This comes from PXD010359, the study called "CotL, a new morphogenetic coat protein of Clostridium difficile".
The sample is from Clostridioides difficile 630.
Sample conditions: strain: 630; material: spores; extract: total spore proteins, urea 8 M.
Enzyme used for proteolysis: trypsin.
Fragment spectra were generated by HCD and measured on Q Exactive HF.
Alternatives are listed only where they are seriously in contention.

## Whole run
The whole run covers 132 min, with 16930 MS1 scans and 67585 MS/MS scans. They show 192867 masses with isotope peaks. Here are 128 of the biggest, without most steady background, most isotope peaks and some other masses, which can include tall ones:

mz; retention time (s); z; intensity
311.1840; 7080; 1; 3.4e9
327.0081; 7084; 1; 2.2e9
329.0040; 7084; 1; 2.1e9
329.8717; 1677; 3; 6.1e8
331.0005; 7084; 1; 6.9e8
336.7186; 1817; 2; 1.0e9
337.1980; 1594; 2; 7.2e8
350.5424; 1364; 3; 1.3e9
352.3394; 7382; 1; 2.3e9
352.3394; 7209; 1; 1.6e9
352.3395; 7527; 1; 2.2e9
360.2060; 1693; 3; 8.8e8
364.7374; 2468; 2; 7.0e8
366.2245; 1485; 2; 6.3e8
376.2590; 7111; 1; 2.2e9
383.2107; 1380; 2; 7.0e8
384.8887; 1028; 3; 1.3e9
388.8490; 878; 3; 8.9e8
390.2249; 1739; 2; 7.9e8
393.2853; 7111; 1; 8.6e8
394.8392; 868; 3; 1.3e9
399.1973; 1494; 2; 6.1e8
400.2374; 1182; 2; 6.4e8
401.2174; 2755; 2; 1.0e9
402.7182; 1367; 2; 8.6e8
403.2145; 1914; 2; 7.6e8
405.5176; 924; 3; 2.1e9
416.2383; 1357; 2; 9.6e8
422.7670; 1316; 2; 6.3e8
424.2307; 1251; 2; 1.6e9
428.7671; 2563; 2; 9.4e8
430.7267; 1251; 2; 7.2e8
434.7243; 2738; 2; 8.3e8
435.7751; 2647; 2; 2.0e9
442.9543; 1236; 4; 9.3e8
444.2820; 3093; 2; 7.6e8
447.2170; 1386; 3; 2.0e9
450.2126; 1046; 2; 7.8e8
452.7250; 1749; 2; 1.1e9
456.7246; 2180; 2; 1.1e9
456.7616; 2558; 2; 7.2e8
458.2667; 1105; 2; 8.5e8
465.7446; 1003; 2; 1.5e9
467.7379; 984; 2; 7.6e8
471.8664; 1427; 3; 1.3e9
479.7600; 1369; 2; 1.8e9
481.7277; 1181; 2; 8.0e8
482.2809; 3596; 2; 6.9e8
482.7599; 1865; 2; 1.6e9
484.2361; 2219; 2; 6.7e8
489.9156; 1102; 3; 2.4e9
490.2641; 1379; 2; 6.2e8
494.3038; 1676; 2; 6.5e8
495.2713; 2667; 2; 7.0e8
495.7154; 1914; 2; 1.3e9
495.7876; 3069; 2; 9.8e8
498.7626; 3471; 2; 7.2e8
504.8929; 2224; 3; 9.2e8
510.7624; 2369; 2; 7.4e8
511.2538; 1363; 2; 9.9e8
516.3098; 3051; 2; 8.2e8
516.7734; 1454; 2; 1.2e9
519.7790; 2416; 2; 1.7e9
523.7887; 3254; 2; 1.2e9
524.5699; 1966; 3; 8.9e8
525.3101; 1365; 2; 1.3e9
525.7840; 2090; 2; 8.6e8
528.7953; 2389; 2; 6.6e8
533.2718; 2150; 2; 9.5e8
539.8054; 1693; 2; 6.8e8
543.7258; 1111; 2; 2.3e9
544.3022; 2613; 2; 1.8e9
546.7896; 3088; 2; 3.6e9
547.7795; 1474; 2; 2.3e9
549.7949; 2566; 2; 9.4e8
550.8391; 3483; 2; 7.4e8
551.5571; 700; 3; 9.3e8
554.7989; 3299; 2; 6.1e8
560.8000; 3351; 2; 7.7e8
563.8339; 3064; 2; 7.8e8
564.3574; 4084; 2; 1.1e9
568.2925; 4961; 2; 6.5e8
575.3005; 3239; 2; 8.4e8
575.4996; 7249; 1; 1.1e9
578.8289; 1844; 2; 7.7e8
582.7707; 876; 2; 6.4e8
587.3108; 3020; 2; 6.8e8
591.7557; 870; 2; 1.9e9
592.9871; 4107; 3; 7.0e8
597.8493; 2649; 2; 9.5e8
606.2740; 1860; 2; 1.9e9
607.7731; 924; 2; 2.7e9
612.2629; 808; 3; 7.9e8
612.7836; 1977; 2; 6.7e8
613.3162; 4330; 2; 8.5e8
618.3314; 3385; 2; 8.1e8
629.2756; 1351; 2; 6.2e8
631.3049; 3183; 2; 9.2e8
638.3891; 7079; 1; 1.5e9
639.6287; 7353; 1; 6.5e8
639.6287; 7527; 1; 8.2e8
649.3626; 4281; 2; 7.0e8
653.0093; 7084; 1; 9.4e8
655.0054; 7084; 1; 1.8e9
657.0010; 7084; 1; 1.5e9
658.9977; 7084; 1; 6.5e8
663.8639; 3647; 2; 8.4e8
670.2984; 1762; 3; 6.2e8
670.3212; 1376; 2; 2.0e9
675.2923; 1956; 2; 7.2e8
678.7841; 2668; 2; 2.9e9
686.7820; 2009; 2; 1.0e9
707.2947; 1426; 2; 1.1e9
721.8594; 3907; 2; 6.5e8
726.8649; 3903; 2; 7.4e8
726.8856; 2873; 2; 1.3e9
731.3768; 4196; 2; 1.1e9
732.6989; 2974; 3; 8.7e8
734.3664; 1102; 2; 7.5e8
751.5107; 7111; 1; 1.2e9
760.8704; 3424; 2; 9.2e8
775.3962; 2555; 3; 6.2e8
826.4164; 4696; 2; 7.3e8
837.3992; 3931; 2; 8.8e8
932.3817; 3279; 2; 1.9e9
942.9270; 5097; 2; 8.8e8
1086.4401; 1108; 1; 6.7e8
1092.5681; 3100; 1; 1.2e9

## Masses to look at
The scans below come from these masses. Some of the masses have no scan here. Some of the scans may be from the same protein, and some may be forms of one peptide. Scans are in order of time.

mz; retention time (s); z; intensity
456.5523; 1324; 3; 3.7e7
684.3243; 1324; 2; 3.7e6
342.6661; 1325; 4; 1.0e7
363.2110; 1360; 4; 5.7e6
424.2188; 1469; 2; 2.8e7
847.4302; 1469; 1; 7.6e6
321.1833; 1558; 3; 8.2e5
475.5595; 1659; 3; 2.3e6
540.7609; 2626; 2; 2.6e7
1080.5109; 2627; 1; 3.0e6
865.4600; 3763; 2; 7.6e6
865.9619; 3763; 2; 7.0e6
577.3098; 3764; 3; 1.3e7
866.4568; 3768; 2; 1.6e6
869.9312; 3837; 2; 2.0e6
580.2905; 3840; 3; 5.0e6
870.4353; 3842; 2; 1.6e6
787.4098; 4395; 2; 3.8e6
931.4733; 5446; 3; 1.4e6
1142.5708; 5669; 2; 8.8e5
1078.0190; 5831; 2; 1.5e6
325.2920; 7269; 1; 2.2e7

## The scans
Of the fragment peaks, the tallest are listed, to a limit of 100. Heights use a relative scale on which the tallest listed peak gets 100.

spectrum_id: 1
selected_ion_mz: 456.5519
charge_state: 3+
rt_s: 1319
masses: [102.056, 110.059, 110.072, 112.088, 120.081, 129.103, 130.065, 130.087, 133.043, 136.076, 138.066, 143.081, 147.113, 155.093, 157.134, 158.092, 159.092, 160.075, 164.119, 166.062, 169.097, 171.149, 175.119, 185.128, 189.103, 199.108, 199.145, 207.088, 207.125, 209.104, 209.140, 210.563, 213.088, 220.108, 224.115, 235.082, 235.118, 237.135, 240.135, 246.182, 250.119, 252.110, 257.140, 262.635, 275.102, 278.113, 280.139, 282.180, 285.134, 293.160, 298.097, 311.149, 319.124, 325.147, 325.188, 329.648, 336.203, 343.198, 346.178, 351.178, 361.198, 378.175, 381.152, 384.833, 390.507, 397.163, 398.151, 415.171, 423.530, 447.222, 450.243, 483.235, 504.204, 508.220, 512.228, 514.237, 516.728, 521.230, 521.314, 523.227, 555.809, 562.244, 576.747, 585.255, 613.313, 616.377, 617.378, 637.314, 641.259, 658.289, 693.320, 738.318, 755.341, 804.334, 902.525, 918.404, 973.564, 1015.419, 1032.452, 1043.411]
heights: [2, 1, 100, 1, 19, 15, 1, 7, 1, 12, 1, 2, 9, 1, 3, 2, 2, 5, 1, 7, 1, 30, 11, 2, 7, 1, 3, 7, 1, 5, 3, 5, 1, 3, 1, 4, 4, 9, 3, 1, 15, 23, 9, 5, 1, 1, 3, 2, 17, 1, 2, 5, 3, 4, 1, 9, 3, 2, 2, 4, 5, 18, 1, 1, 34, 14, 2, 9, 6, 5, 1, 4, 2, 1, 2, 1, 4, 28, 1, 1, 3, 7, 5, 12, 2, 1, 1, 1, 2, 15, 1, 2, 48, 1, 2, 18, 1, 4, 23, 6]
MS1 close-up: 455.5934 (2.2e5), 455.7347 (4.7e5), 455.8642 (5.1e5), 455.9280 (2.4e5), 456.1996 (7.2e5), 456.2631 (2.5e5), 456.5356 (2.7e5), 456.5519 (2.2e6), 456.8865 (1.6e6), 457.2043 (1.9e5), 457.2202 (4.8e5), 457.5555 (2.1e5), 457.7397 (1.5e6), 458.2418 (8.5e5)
Annotated peaks: y1 at 175.12; y2 at 361.20; y3 at 521.23; y4 at 658.29; y4++ at 329.65; y5 at 755.34; y5++ at 378.18; y6 at 918.40; y7 at 1032.45; y7++ at 516.73; y8++ at 585.26; y8+++ at 390.51; y9+++ at 423.53; b2 at 199.15; b3 at 336.20; b4 at 450.24; b5 at 613.31; y1-NH3 at 158.09; y3-NH3 at 504.20; y4-NH3 at 641.26; y5-NH3 at 738.32; y7-NH3 at 1015.42; y8-NH3++ at 576.75; a2 at 171.15; int PH-CO at 207.13; int VH-CO at 209.14; int HN-CO at 224.12; int PH at 235.12; int VH at 237.14; int NY-CO at 250.12; int HN at 252.11; int NY at 278.11; int HC(cam) at 298.10; int VHN at 351.18; int HNY at 415.17; int HNYP at 512.23; Imm-H at 110.07; Imm-R-NH3 at 112.09; Imm-C(cam) at 133.04; Imm-Y at 136.08; Imm-W at 159.09
Assignment: VVHNYPHC(cam)WR
Confidence: very strong

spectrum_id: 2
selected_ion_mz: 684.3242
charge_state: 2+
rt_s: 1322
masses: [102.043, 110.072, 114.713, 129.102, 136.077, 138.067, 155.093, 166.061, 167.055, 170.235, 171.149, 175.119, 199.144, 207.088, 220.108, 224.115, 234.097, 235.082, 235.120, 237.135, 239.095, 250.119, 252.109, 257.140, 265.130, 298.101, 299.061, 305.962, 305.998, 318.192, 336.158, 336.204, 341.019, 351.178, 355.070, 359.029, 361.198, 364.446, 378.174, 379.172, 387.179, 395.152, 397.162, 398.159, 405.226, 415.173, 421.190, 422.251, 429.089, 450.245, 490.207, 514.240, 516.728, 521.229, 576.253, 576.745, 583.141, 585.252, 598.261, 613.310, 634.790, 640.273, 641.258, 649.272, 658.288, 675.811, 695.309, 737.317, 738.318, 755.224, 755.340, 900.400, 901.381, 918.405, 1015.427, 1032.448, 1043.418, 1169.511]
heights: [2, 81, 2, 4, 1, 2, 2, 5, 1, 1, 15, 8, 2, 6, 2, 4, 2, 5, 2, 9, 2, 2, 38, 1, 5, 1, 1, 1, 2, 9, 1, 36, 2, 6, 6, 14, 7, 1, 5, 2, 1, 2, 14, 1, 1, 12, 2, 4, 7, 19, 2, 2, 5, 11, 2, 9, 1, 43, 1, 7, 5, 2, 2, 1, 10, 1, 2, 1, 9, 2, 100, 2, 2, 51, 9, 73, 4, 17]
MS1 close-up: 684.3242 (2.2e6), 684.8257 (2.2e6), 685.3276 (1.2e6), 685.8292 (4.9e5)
Same neutral mass as scan 1, in a different charge state and at about the same time. Recurring here: that scan's y3, y4, y5, y5++, y6, y7, y7++ and y8++.
Annotated peaks: y1 at 175.12; y2 at 361.20; y3 at 521.23; y4 at 658.29; y5 at 755.34; y5++ at 378.17; y6 at 918.41; y7 at 1032.45; y7++ at 516.73; y8 at 1169.51; y8++ at 585.25; y9++ at 634.79; b2 at 199.14; b3 at 336.20; b4 at 450.25; b5 at 613.31; y4-H2O at 640.27; y4-NH3 at 641.26; y5-NH3 at 738.32; y6-NH3 at 901.38; y7-NH3 at 1015.43; y8-NH3++ at 576.75; b3-H2O at 318.19; a2 at 171.15; a4 at 422.25; parent-NH3++ at 675.81; int HN-CO at 224.12; int PH at 235.12; int VH at 237.14; int HN at 252.11; int VHN at 351.18; int PHC(cam) at 395.15; int HNY at 415.17; int VHNY at 514.24; Imm-H at 110.07; Imm-Y at 136.08
Assignment: VVHNYPHC(cam)WR
Confidence: very strong

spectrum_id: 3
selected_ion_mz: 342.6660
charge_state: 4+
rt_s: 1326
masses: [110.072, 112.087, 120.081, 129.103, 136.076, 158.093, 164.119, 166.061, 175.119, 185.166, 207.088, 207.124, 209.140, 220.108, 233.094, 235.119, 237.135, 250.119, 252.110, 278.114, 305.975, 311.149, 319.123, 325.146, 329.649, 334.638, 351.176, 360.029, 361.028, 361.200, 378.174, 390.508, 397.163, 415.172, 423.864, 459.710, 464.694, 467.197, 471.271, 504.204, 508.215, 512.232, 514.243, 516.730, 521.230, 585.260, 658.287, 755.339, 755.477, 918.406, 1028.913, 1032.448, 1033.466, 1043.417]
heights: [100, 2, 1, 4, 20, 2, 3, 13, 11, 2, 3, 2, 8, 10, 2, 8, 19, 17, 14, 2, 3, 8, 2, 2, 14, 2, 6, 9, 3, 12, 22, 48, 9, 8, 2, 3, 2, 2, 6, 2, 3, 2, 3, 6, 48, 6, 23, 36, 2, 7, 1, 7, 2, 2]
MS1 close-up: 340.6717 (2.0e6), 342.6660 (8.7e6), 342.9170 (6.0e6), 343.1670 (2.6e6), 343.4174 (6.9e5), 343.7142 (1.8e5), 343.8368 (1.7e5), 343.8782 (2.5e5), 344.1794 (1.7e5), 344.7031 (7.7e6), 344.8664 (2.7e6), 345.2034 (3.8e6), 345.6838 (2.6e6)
Same neutral mass as scan 1, in a different charge state and at about the same time. The peaks in common include scan 1's y4++, y5, y5++, y6, y7, y7++, y8++ and y8+++.
Annotated peaks: y1 at 175.12; y2 at 361.20; y3 at 521.23; y4 at 658.29; y4++ at 329.65; y5 at 755.34; y5++ at 378.17; y6 at 918.41; y6++ at 459.71; y7 at 1032.45; y7++ at 516.73; y8++ at 585.26; y8+++ at 390.51; y1-NH3 at 158.09; y3-NH3 at 504.20; y7-NH3++ at 508.22; int PH-CO at 207.12; int VH-CO at 209.14; int PH at 235.12; int VH at 237.14; int NY-CO at 250.12; int HN at 252.11; int NY at 278.11; int VHN at 351.18; int HNY at 415.17; int VHNY at 514.24; Imm-H at 110.07; Imm-R-NH3 at 112.09; Imm-Y at 136.08
Assignment: VVHNYPHC(cam)WR
Confidence: very strong

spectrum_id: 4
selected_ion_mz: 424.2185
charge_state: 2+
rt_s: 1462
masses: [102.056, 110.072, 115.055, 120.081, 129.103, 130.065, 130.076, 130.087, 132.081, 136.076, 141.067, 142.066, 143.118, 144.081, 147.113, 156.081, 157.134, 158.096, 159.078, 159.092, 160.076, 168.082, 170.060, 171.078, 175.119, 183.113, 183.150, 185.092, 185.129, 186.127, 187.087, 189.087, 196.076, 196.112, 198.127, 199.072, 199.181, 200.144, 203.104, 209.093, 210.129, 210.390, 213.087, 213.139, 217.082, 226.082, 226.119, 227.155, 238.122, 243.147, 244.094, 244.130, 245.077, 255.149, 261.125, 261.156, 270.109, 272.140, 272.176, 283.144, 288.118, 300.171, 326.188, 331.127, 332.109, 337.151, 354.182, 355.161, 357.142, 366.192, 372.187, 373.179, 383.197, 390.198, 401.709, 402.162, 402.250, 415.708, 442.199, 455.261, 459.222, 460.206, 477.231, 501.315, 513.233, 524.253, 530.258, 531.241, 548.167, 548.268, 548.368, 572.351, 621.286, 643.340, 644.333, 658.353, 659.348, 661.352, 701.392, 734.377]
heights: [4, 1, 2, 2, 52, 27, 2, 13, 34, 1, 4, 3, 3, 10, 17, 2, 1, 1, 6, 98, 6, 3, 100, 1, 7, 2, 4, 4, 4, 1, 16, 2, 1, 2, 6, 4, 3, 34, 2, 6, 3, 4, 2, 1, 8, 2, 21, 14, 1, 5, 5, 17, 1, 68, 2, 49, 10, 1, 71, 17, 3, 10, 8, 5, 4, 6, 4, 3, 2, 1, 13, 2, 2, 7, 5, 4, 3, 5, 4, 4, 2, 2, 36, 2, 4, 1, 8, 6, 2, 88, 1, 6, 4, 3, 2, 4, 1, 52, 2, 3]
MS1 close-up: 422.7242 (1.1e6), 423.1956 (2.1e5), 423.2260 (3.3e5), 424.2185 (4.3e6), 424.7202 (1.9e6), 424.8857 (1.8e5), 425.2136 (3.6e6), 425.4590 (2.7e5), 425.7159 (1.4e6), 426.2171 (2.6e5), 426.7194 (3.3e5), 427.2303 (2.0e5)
Annotated peaks: y1 at 147.11; y2 at 261.16; y3 at 390.20; y4 at 477.23; y5 at 548.27; y6 at 661.35; b2 at 300.17; y1-H2O at 129.10; y1-NH3 at 130.09; y2-H2O at 243.15; y2-NH3 at 244.13; y3-H2O at 372.19; y4-H2O at 459.22; y4-NH3 at 460.21; y5-H2O at 530.26; y5-NH3 at 531.24; y6-H2O at 643.34; a2 at 272.18; parent-NH3++ at 415.71; int AS-H2O at 141.07; int LA-CO at 157.13; int AS at 159.08; int LA at 185.13; int SE-CO at 189.09; int SE-H2O at 199.07; int SE at 217.08; int EN-H2O at 226.08; int EN at 244.09; int ASE-H2O at 270.11; int ASE at 288.12; int SEN at 331.13; int ASEN at 402.16; Imm-E at 102.06; Imm-W at 159.09
Assignment: WLASENK
Confidence: very strong

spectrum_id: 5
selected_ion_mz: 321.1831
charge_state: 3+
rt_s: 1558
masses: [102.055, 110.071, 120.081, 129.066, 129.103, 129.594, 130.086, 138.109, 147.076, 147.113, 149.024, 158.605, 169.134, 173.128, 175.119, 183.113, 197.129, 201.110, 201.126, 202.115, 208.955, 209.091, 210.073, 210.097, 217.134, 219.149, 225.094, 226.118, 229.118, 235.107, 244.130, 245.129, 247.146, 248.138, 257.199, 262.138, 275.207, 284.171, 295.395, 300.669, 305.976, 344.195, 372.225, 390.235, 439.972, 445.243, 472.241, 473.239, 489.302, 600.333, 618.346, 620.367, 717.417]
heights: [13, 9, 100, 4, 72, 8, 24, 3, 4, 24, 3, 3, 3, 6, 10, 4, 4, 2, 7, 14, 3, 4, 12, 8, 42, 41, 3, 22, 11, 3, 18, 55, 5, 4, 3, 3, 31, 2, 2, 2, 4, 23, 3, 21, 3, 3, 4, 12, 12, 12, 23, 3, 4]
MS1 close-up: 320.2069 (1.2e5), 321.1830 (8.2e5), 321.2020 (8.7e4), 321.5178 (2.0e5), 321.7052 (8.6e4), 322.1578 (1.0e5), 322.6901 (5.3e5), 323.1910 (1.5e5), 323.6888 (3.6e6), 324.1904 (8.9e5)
Annotated peaks: y1 at 147.11; y2 at 275.21; y2++ at 138.11; y3 at 390.24; y4 at 489.30; y5 at 618.35; y6 at 717.42; b2 at 245.13; b3 at 344.20; b4 at 473.24; y1-H2O at 129.10; y1-NH3 at 130.09; y2-H2O at 257.20; y2-NH3++ at 129.59; y3-H2O at 372.23; y5-H2O at 600.33; y5-H2O++ at 300.67; a2 at 217.13; a4 at 445.24; int VE-CO at 201.13; int FV-CO at 219.15; int VE at 229.12; int DK at 244.13; int FV at 247.15; int EVDK at 472.24; Imm-E at 102.06; Imm-F at 120.08
Assignment: PFVEVDKK
Confidence: very strong

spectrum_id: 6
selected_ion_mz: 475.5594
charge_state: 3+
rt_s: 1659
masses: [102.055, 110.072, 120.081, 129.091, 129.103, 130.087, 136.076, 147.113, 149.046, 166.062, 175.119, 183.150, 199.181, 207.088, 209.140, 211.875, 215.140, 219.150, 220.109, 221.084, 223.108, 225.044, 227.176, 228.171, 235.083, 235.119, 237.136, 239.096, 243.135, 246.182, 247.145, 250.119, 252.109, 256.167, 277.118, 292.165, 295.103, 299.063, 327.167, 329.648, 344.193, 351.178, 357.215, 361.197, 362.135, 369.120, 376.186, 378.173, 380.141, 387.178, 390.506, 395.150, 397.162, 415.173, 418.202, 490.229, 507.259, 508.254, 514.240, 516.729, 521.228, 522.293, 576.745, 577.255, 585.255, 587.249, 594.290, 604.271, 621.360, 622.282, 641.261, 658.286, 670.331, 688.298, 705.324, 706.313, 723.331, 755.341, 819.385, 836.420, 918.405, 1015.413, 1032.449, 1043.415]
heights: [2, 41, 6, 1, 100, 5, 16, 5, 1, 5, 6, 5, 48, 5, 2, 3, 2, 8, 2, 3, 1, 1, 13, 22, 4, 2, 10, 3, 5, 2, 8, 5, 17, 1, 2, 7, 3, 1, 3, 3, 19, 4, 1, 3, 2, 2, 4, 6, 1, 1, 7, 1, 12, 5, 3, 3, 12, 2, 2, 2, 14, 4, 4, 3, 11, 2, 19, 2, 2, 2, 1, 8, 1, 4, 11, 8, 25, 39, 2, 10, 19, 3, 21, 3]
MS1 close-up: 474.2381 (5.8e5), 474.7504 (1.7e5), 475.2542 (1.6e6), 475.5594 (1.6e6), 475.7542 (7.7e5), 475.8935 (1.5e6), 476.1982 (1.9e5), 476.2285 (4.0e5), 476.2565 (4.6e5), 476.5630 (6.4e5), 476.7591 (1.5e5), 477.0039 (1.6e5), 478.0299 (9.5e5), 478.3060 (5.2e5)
Compared with scan 3, this peptide measures about 57.02 Da heavier. The peaks in common include that scan's y4++, y5, y5++, y6, y7, y7++, y8++ and y8+++.
Annotated peaks: y1 at 175.12; y2 at 361.20; y3 at 521.23; y4 at 658.29; y4++ at 329.65; y5 at 755.34; y5++ at 378.17; y6 at 918.41; y7 at 1032.45; y7++ at 516.73; y8++ at 585.26; y8+++ at 390.51; b2 at 256.17; b4 at 507.26; b5 at 670.33; y4-NH3 at 641.26; y7-NH3 at 1015.41; y8-NH3++ at 576.75; a1 at 129.10; a2 at 228.17; int VH-CO at 209.14; int PH at 235.12; int VH at 237.14; int HN at 252.11; int VHN at 351.18; int PHC(cam) at 395.15; int HNY at 415.17; int VHNY at 514.24; Imm-H at 110.07; Imm-Y at 136.08
Assignment: (cam)-VVHNYPHC(cam)WR
Confidence: moderate

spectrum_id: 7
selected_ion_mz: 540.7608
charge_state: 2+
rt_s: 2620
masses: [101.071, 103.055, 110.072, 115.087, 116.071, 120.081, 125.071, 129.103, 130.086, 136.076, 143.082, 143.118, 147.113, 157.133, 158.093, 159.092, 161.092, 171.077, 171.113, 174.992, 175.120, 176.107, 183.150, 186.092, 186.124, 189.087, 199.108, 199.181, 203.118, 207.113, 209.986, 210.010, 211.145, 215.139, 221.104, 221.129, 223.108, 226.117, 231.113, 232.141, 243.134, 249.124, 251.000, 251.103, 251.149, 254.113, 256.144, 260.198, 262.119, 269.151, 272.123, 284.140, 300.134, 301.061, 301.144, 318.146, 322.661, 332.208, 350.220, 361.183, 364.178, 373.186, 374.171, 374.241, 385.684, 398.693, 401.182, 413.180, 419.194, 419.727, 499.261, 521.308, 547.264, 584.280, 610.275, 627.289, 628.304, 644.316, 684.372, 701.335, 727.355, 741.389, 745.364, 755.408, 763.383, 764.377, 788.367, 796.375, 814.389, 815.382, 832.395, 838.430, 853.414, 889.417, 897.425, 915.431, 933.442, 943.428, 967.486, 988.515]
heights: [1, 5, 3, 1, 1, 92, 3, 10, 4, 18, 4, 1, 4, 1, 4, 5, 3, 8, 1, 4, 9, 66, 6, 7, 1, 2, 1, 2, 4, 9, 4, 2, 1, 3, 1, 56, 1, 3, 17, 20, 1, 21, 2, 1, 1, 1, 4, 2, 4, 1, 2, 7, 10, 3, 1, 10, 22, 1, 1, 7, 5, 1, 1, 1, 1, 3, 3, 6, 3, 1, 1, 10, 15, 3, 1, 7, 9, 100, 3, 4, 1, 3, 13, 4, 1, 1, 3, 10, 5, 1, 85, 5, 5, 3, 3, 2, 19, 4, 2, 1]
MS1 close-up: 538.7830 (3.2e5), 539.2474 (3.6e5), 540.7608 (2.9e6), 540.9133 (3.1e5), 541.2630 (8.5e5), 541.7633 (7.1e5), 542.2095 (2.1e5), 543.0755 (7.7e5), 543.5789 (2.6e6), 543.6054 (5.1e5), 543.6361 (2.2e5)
Annotated peaks: y1 at 175.12; y2 at 232.14; y3 at 361.18; y4 at 547.26; y5 at 644.32; y5++ at 322.66; y6 at 745.36; y6++ at 373.19; y7 at 832.40; y8 at 933.44; b2 at 249.12; y1-NH3 at 158.09; y5-NH3 at 627.29; y6-H2O at 727.36; y6-H2O++ at 364.18; y7-H2O at 814.39; y8-H2O at 915.43; b2-H2O at 231.11; b3-H2O at 318.15; b4-H2O at 419.19; a2 at 221.13; int TS-CO at 161.09; int TS-H2O at 171.08; int TP-CO at 171.11; int TS at 189.09; int TP at 199.11; int PW-CO at 256.14; int PW at 284.14; int PWE at 413.18; Imm-F at 120.08; Imm-W at 159.09
Assignment: FTSTPWEGR
Confidence: very strong

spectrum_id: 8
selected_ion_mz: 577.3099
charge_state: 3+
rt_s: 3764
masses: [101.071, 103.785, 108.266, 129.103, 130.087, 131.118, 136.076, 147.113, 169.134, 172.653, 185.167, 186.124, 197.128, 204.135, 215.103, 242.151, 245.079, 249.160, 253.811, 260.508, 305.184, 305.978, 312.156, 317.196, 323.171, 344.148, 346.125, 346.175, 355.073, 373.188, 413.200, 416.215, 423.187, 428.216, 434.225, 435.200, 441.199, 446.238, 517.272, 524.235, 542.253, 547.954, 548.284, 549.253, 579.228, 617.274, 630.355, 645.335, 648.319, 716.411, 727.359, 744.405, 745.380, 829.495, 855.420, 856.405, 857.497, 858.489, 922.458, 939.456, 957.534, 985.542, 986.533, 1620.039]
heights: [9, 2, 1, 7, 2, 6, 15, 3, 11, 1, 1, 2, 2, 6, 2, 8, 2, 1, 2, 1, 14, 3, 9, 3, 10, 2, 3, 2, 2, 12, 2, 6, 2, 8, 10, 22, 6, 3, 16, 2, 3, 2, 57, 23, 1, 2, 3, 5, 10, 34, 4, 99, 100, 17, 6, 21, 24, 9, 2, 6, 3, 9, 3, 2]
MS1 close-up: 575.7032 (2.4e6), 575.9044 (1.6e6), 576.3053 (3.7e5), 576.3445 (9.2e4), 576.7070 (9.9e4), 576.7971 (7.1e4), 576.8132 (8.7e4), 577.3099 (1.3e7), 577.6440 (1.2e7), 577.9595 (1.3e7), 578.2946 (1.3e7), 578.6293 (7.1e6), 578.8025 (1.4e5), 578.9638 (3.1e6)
Annotated peaks: y1 at 147.11; y2 at 204.14; y3 at 305.18; y4 at 434.23; y5 at 549.25; y6 at 648.32; y7 at 745.38; y7++ at 373.19; y9 at 986.53; b3 at 435.20; b4 at 548.28; b5 at 645.34; b5++ at 323.17; b6 at 744.41; b7 at 857.50; b8 at 985.54; y1-H2O at 129.10; y1-NH3 at 130.09; y2-H2O at 186.12; y4-H2O at 416.22; y7-H2O at 727.36; y8-H2O at 855.42; y8-NH3 at 856.41; y8-H2O++ at 428.22; a6 at 716.41; a7 at 829.50; int PV-CO at 169.13; int PV at 197.13; int VD at 215.10; int IQ at 242.15; int DE at 245.08; int PVD at 312.16; int VDE at 344.15; int DET at 346.13; int PVDE at 441.20; Imm-Q at 101.07; Imm-Y at 136.08
Assignment: RYDLPVIQPVDETGK
Confidence: very strong

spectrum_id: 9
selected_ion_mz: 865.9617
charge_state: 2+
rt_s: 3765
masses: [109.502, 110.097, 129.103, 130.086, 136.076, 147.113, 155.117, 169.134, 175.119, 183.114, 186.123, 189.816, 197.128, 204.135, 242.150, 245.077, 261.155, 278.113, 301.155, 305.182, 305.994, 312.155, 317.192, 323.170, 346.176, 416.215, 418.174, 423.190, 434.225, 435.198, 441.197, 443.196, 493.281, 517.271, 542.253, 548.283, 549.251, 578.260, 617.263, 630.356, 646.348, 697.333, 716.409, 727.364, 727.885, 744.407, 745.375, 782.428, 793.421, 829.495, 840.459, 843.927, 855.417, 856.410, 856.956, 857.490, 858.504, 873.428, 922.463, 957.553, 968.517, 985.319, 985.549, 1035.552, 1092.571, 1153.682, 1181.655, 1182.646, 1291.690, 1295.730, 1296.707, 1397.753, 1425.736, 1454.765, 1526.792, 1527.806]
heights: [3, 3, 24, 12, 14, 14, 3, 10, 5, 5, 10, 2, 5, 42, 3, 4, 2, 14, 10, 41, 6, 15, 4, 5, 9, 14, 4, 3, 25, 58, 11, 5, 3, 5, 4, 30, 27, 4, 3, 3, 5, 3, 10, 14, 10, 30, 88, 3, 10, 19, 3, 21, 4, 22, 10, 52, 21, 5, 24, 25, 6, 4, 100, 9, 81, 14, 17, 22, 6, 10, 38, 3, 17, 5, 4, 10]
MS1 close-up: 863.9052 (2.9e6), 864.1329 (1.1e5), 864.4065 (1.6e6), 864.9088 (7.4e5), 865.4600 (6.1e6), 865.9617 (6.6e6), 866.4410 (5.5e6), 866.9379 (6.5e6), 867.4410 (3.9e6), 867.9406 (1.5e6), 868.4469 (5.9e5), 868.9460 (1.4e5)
Annotated peaks: y1 at 147.11; y2 at 204.14; y3 at 305.18; y4 at 434.23; y5 at 549.25; y7 at 745.38; y8 at 873.43; y11 at 1182.65; y12 at 1295.73; b3 at 435.20; b4 at 548.28; b6 at 744.41; b7 at 857.49; b8 at 985.55; b8++ at 493.28; b10 at 1181.66; b11 at 1296.71; b12 at 1425.74; b13 at 1526.79; y1-H2O at 129.10; y1-NH3 at 130.09; y2-H2O at 186.12; y4-H2O at 416.22; y8-H2O at 855.42; y8-NH3 at 856.41; b3-NH3 at 418.17; b7-NH3 at 840.46; b8-NH3 at 968.52; a6 at 716.41; a7 at 829.50; a8 at 957.55; a10 at 1153.68; a12 at 1397.75; parent-NH3++ at 856.96; int PV-CO at 169.13; int PV at 197.13; int IQ at 242.15; int DE at 245.08; int PVD at 312.16; int PVDE at 441.20; Imm-Y at 136.08; b13 isotope at 1527.81
Assignment: RYDLPVIQPVDETGK via the M+1 peak
Confidence: very strong

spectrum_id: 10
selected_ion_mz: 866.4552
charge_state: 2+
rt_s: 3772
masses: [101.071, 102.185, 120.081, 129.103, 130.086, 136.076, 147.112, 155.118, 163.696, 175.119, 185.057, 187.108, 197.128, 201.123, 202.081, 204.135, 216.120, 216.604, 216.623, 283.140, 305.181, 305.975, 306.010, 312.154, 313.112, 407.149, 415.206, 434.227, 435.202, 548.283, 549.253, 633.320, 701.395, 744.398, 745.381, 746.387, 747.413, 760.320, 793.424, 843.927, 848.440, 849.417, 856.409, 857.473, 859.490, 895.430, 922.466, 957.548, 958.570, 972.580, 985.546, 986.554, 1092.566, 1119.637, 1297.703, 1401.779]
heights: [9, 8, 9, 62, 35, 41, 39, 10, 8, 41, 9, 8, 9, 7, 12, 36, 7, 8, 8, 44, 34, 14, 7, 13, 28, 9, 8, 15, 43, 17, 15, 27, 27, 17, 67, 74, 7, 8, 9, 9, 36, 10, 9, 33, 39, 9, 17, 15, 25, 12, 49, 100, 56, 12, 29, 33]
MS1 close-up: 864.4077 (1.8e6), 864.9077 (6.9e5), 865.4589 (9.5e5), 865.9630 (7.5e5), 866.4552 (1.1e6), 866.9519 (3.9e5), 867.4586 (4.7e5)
Annotated peaks: y1 at 147.11; y2 at 204.14; y3 at 305.18; y4 at 434.23; y5 at 549.25; y7 at 745.38; b3 at 435.20; b4 at 548.28; b6 at 744.40; b7 at 857.47; b8 at 985.55; y1-H2O at 129.10; y1-NH3 at 130.09; y2-NH3 at 187.11; y8-NH3 at 856.41; a8 at 957.55; int PVD at 312.15; Imm-Q at 101.07; Imm-Y at 136.08; y7 isotope at 746.39; b8 isotope at 986.55
Assignment: RYDLPVIQPVDETGK via the M+2 peak
Confidence: strong

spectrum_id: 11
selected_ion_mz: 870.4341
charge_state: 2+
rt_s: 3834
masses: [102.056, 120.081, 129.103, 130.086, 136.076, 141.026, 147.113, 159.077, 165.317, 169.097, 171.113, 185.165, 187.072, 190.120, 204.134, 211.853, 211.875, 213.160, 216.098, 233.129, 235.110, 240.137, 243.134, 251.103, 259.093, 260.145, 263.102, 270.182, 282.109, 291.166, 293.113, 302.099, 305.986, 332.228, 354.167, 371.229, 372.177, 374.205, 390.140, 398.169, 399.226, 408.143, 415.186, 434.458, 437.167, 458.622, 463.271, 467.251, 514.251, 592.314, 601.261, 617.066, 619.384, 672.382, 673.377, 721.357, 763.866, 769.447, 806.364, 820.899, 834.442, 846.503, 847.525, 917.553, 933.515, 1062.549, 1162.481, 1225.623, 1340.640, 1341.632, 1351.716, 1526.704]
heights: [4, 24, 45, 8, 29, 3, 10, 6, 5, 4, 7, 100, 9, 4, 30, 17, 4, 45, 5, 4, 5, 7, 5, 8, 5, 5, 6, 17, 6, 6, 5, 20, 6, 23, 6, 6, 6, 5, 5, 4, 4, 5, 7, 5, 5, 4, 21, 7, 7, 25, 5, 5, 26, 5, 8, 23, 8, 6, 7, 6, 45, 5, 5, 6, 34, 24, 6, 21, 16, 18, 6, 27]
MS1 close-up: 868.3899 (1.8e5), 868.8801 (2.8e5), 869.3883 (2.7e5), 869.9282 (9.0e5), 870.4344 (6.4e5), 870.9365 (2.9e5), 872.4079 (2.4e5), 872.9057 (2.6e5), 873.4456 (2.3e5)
Annotated peaks: y1 at 147.11; y2 at 204.13; y3 at 332.23; y4 at 463.27; y5 at 592.31; y6 at 721.36; y7 at 834.44; y8 at 933.52; y8++ at 467.25; y9 at 1062.55; y10 at 1225.62; y11 at 1340.64; y13 at 1526.70; y13++ at 763.87; b2 at 213.16; b3 at 270.18; b4 at 399.23; b5 at 514.25; b7 at 806.36; y1-H2O at 129.10; y1-NH3 at 130.09; a2 at 185.17; a4 at 371.23; int GE-CO at 159.08; int LG at 171.11; int GE at 187.07; int LE at 243.13; int EE at 259.09; int MK at 260.15; int YE at 293.11; int GED at 302.10; int LEE-H2O at 354.17; int LEE at 372.18; int EDY at 408.14; int LGED at 415.19; Imm-E at 102.06; Imm-Y at 136.08; y11 isotope at 1341.63
Assignment: VLGEDYEVLEEMKGK via the M+1 peak
Confidence: very strong

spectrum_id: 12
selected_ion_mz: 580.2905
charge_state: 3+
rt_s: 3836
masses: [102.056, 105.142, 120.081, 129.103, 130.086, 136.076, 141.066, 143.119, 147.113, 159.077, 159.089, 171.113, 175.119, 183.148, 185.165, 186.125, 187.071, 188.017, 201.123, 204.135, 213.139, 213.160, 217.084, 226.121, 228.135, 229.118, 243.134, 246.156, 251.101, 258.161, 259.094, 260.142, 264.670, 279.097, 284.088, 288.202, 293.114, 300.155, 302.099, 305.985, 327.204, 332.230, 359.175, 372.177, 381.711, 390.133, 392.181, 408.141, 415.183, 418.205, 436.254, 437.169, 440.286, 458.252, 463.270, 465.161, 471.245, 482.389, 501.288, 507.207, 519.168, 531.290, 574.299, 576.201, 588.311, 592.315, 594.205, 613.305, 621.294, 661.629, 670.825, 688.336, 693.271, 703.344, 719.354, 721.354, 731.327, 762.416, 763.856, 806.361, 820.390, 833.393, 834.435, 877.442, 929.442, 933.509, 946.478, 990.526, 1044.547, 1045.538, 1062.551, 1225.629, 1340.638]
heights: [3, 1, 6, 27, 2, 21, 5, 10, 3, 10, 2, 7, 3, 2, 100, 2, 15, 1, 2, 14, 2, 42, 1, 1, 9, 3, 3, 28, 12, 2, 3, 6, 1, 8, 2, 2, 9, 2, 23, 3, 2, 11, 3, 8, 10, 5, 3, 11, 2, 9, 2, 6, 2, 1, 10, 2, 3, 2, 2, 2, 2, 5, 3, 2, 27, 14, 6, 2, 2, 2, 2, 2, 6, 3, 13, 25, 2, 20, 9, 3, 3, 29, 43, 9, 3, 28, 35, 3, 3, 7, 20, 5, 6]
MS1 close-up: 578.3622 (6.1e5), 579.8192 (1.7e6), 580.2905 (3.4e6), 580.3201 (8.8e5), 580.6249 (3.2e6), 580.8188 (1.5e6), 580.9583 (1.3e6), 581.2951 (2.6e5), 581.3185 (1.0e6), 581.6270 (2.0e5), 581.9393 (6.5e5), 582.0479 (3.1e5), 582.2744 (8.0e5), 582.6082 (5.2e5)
Annotated peaks: y1 at 147.11; y2 at 204.14; y3 at 332.23; y4 at 463.27; y5 at 592.32; y6 at 721.35; y7 at 834.44; y8 at 933.51; y9 at 1062.55; y10++ at 613.31; y11 at 1340.64; y11++ at 670.83; y13++ at 763.86; b2 at 213.16; b7 at 806.36; y1-H2O at 129.10; y1-NH3 at 130.09; y2-H2O at 186.13; y5-H2O at 574.30; y6-H2O at 703.34; y8-H2O++ at 458.25; y9-H2O at 1044.55; a2 at 185.17; int GE-CO at 159.08; int GE at 187.07; int EV-CO at 201.12; int EV at 229.12; int LE at 243.13; int DY-CO at 251.10; int EE at 259.09; int MK at 260.14; int DY at 279.10; int GED-H2O at 284.09; int YE at 293.11; int LGE at 300.16; int GED at 302.10; int LEE at 372.18; int EEM at 390.13; int YEV at 392.18; int EDY at 408.14; int LGED at 415.18; int GEDY at 465.16; int EVLE at 471.25; int DYEV at 507.21; Imm-E at 102.06; Imm-Y at 136.08
Assignment: VLGEDYEVLEEMKGK
Confidence: very strong
Likely co-fragmented peptide: GLIDPQTFAAK (2+), giving b2 at 171.11; y4 at 436.25; y7 at 762.42; y8 at 877.44; y9 at 990.53

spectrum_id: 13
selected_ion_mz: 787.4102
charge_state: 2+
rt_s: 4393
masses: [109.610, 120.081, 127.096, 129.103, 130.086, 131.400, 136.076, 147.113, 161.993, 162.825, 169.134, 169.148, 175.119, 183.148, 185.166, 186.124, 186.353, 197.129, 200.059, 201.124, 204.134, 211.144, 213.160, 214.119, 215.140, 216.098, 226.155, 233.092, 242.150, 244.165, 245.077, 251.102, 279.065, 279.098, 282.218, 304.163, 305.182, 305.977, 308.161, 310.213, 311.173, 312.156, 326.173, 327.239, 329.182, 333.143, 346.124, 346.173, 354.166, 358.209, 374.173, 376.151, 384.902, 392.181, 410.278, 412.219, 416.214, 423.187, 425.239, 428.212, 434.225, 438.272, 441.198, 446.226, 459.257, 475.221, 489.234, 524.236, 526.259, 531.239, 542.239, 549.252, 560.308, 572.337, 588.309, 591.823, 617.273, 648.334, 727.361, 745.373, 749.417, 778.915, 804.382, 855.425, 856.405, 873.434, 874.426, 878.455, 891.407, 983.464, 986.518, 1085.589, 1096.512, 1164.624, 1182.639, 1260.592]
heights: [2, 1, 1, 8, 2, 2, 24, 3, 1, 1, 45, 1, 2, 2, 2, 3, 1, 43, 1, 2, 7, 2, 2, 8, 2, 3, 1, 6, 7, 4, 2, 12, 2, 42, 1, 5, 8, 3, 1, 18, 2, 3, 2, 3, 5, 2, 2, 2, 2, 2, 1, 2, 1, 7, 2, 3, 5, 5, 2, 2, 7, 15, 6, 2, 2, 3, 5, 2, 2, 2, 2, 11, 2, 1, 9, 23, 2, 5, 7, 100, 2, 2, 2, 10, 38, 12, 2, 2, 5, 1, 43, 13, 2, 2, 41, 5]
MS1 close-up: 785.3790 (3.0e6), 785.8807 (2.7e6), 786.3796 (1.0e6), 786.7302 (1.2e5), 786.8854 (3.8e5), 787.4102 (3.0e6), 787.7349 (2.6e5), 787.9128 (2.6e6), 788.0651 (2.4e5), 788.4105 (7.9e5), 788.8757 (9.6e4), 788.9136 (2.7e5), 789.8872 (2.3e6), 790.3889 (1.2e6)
Compared with scan 8, this peptide measures about 156.10 Da lighter. Shared peaks include that scan's y1, y2, y3, y4, y5, y7 and y9. Moved by the same mass: scan 8's b3 to 279.10 (b2 here), b4 to 392.18 (b3 here), b5 to 489.23 (b4 here), b6 to 588.31 (b5 here).
Annotated peaks: y1 at 147.11; y2 at 204.13; y3 at 305.18; y4 at 434.23; y5 at 549.25; y7 at 745.37; y8 at 873.43; y9 at 986.52; y10 at 1085.59; y11 at 1182.64; y11++ at 591.82; b2 at 279.10; b3 at 392.18; b4 at 489.23; b5 at 588.31; y1-H2O at 129.10; y1-NH3 at 130.09; y2-H2O at 186.12; y4-H2O at 416.21; y5-H2O at 531.24; y7-H2O at 727.36; y8-H2O at 855.43; y8-NH3 at 856.41; y8-H2O++ at 428.21; y11-H2O at 1164.62; b3-H2O at 374.17; a2 at 251.10; a5 at 560.31; int PV-CO at 169.13; int LP-CO at 183.15; int VI-CO at 185.17; int PV at 197.13; int LP at 211.14; int VI at 213.16; int IQ at 242.15; int DE at 245.08; int LPV at 310.21; int PVD at 312.16; int DLP at 326.17; int DET at 346.12; int DLPV at 425.24; int PVIQ at 438.27; int PVDE at 441.20; Imm-Y at 136.08
Assignment: YDLPVIQPVDETGK
Confidence: very strong

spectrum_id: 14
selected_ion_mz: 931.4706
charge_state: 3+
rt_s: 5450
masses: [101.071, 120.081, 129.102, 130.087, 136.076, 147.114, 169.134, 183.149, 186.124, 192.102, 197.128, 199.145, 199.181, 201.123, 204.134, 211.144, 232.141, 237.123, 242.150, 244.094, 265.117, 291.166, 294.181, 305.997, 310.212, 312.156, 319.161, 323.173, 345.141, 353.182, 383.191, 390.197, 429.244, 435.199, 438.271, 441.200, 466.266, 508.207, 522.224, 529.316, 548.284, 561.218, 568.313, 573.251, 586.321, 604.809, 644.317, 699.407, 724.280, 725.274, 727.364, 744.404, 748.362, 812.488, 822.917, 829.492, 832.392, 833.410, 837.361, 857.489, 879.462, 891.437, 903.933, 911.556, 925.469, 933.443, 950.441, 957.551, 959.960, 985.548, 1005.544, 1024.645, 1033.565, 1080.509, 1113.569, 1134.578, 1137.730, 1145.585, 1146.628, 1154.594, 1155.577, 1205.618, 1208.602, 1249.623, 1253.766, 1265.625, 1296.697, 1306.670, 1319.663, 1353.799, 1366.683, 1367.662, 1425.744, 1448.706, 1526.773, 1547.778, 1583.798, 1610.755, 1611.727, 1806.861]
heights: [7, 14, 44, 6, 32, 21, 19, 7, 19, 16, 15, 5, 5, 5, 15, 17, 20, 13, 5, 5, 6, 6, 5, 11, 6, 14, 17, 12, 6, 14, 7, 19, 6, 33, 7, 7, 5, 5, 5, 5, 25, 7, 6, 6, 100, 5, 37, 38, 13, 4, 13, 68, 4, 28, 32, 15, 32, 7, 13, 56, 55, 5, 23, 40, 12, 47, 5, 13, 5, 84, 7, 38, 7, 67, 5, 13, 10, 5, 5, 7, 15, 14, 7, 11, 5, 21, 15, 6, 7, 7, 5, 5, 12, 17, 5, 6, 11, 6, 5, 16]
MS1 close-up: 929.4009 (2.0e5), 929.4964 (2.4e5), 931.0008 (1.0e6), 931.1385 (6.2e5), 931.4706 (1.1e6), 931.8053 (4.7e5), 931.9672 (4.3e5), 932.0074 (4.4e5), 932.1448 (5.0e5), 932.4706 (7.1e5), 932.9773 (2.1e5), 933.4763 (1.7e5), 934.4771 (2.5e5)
Annotated peaks: y2 at 232.14; y5 at 644.32; y7 at 832.39; y8 at 933.44; y9 at 1080.51; y10 at 1208.60; y10++ at 604.81; y11 at 1265.63; y12 at 1366.68; y13++ at 748.36; y14 at 1610.76; y16 at 1806.86; y16++ at 903.93; b3 at 435.20; b4 at 548.28; b5++ at 323.17; b6 at 744.40; b7 at 857.49; b7++ at 429.24; b8 at 985.55; b11 at 1296.70; b12 at 1425.74; b13 at 1526.77; b14 at 1583.80; y20-H2O++ at 1113.57; b6-NH3 at 727.36; a7 at 829.49; a8 at 957.55; parent-NH3+++ at 925.47; int PV-CO at 169.13; int LP-CO at 183.15; int GK at 186.12; int PV at 197.13; int LP at 211.14; int IQ at 242.15; int LPV at 310.21; int PVD at 312.16; int PVIQ at 438.27; int PVDE at 441.20; Imm-Q at 101.07; Imm-F at 120.08; Imm-Y at 136.08
Assignment: RYDLPVIQPVDETGKFTSTPWEGR via the M+1 peak
Confidence: very strong

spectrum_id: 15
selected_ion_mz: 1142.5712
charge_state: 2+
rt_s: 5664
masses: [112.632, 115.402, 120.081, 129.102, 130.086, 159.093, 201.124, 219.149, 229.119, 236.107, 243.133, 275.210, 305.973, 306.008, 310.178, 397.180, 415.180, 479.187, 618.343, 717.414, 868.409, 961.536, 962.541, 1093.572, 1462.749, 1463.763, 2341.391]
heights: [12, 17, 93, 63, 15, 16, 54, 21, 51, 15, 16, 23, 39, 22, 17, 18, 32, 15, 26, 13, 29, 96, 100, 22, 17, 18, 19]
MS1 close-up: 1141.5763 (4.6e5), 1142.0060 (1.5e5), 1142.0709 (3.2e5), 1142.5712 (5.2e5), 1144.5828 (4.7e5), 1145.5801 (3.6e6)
Annotated peaks: y2 at 275.21; y5 at 618.34; y6 at 717.41; y8 at 961.54; y12 at 1462.75; b2 at 229.12; b4 at 415.18; y1-H2O at 129.10; y1-NH3 at 130.09; a2 at 201.12; int LE at 243.13; Imm-F at 120.08; y8 isotope at 962.54; y12 isotope at 1463.76
Assignment: DLEGLEYEQLMPFVEVDKK via the M+2 peak
Confidence: strong

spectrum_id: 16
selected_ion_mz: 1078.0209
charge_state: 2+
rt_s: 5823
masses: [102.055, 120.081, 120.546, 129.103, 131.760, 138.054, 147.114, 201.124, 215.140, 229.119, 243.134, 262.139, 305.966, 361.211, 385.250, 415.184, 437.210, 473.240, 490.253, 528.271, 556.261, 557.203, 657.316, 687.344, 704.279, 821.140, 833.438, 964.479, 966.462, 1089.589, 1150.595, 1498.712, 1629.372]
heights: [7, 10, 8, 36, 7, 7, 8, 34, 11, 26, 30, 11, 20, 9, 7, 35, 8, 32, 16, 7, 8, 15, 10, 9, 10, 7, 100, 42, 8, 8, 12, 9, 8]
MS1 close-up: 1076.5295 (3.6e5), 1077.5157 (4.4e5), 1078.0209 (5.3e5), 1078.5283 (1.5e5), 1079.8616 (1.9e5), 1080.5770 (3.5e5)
Annotated peaks: y1 at 147.11; y2 at 262.14; y3 at 361.21; y4 at 490.25; y7 at 833.44; y8 at 964.48; b2 at 229.12; b4 at 415.18; b5 at 528.27; b6 at 657.32; y1-H2O at 129.10; a2 at 201.12; int LE-CO at 215.14; int LE at 243.13; int PFVE at 473.24; Imm-E at 102.06; Imm-F at 120.08
Assignment: DLEGLEYEQLMPFVEVDK via the M+1 peak
Confidence: very strong

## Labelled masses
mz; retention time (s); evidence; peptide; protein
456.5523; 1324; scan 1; VVHNYPHC(cam)WR; ileS
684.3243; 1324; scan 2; VVHNYPHC(cam)WR; ileS
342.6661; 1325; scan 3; VVHNYPHC(cam)WR; ileS
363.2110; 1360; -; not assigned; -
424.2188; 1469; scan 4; WLASENK; ileS
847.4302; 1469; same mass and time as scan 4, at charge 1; WLASENK; ileS
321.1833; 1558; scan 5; PFVEVDKK; ileS
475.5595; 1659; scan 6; (cam)-VVHNYPHC(cam)WR (uncertain); ileS, if the peptide is right
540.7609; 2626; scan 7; FTSTPWEGR; ileS
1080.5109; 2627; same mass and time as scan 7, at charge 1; FTSTPWEGR; ileS
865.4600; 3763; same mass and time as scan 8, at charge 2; RYDLPVIQPVDETGK; ileS
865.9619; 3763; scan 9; RYDLPVIQPVDETGK via the M+1 peak; ileS
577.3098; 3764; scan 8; RYDLPVIQPVDETGK; ileS
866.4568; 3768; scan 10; RYDLPVIQPVDETGK via the M+2 peak; ileS
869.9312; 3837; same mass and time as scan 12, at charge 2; VLGEDYEVLEEMKGK; ileS
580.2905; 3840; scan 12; VLGEDYEVLEEMKGK; ileS
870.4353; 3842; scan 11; VLGEDYEVLEEMKGK via the M+1 peak; ileS
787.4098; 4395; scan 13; YDLPVIQPVDETGK; ileS
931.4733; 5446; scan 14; RYDLPVIQPVDETGKFTSTPWEGR via the M+1 peak; ileS
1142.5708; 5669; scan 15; DLEGLEYEQLMPFVEVDKK via the M+2 peak; ileS
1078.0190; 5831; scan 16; DLEGLEYEQLMPFVEVDK via the M+1 peak; ileS
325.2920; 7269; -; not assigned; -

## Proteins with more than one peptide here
- Scans 1, 2, 3, 4, 5, 7, 8, 9, 10, 11, 12, 13, 14, 15 and 16: 10 peptides of Isoleucine--tRNA ligase (ileS, Q182V2). These scans cover residues 264-297, 332-355, 369-375 and 382-391 of its 1035 residues. Scan 6 may belong here too.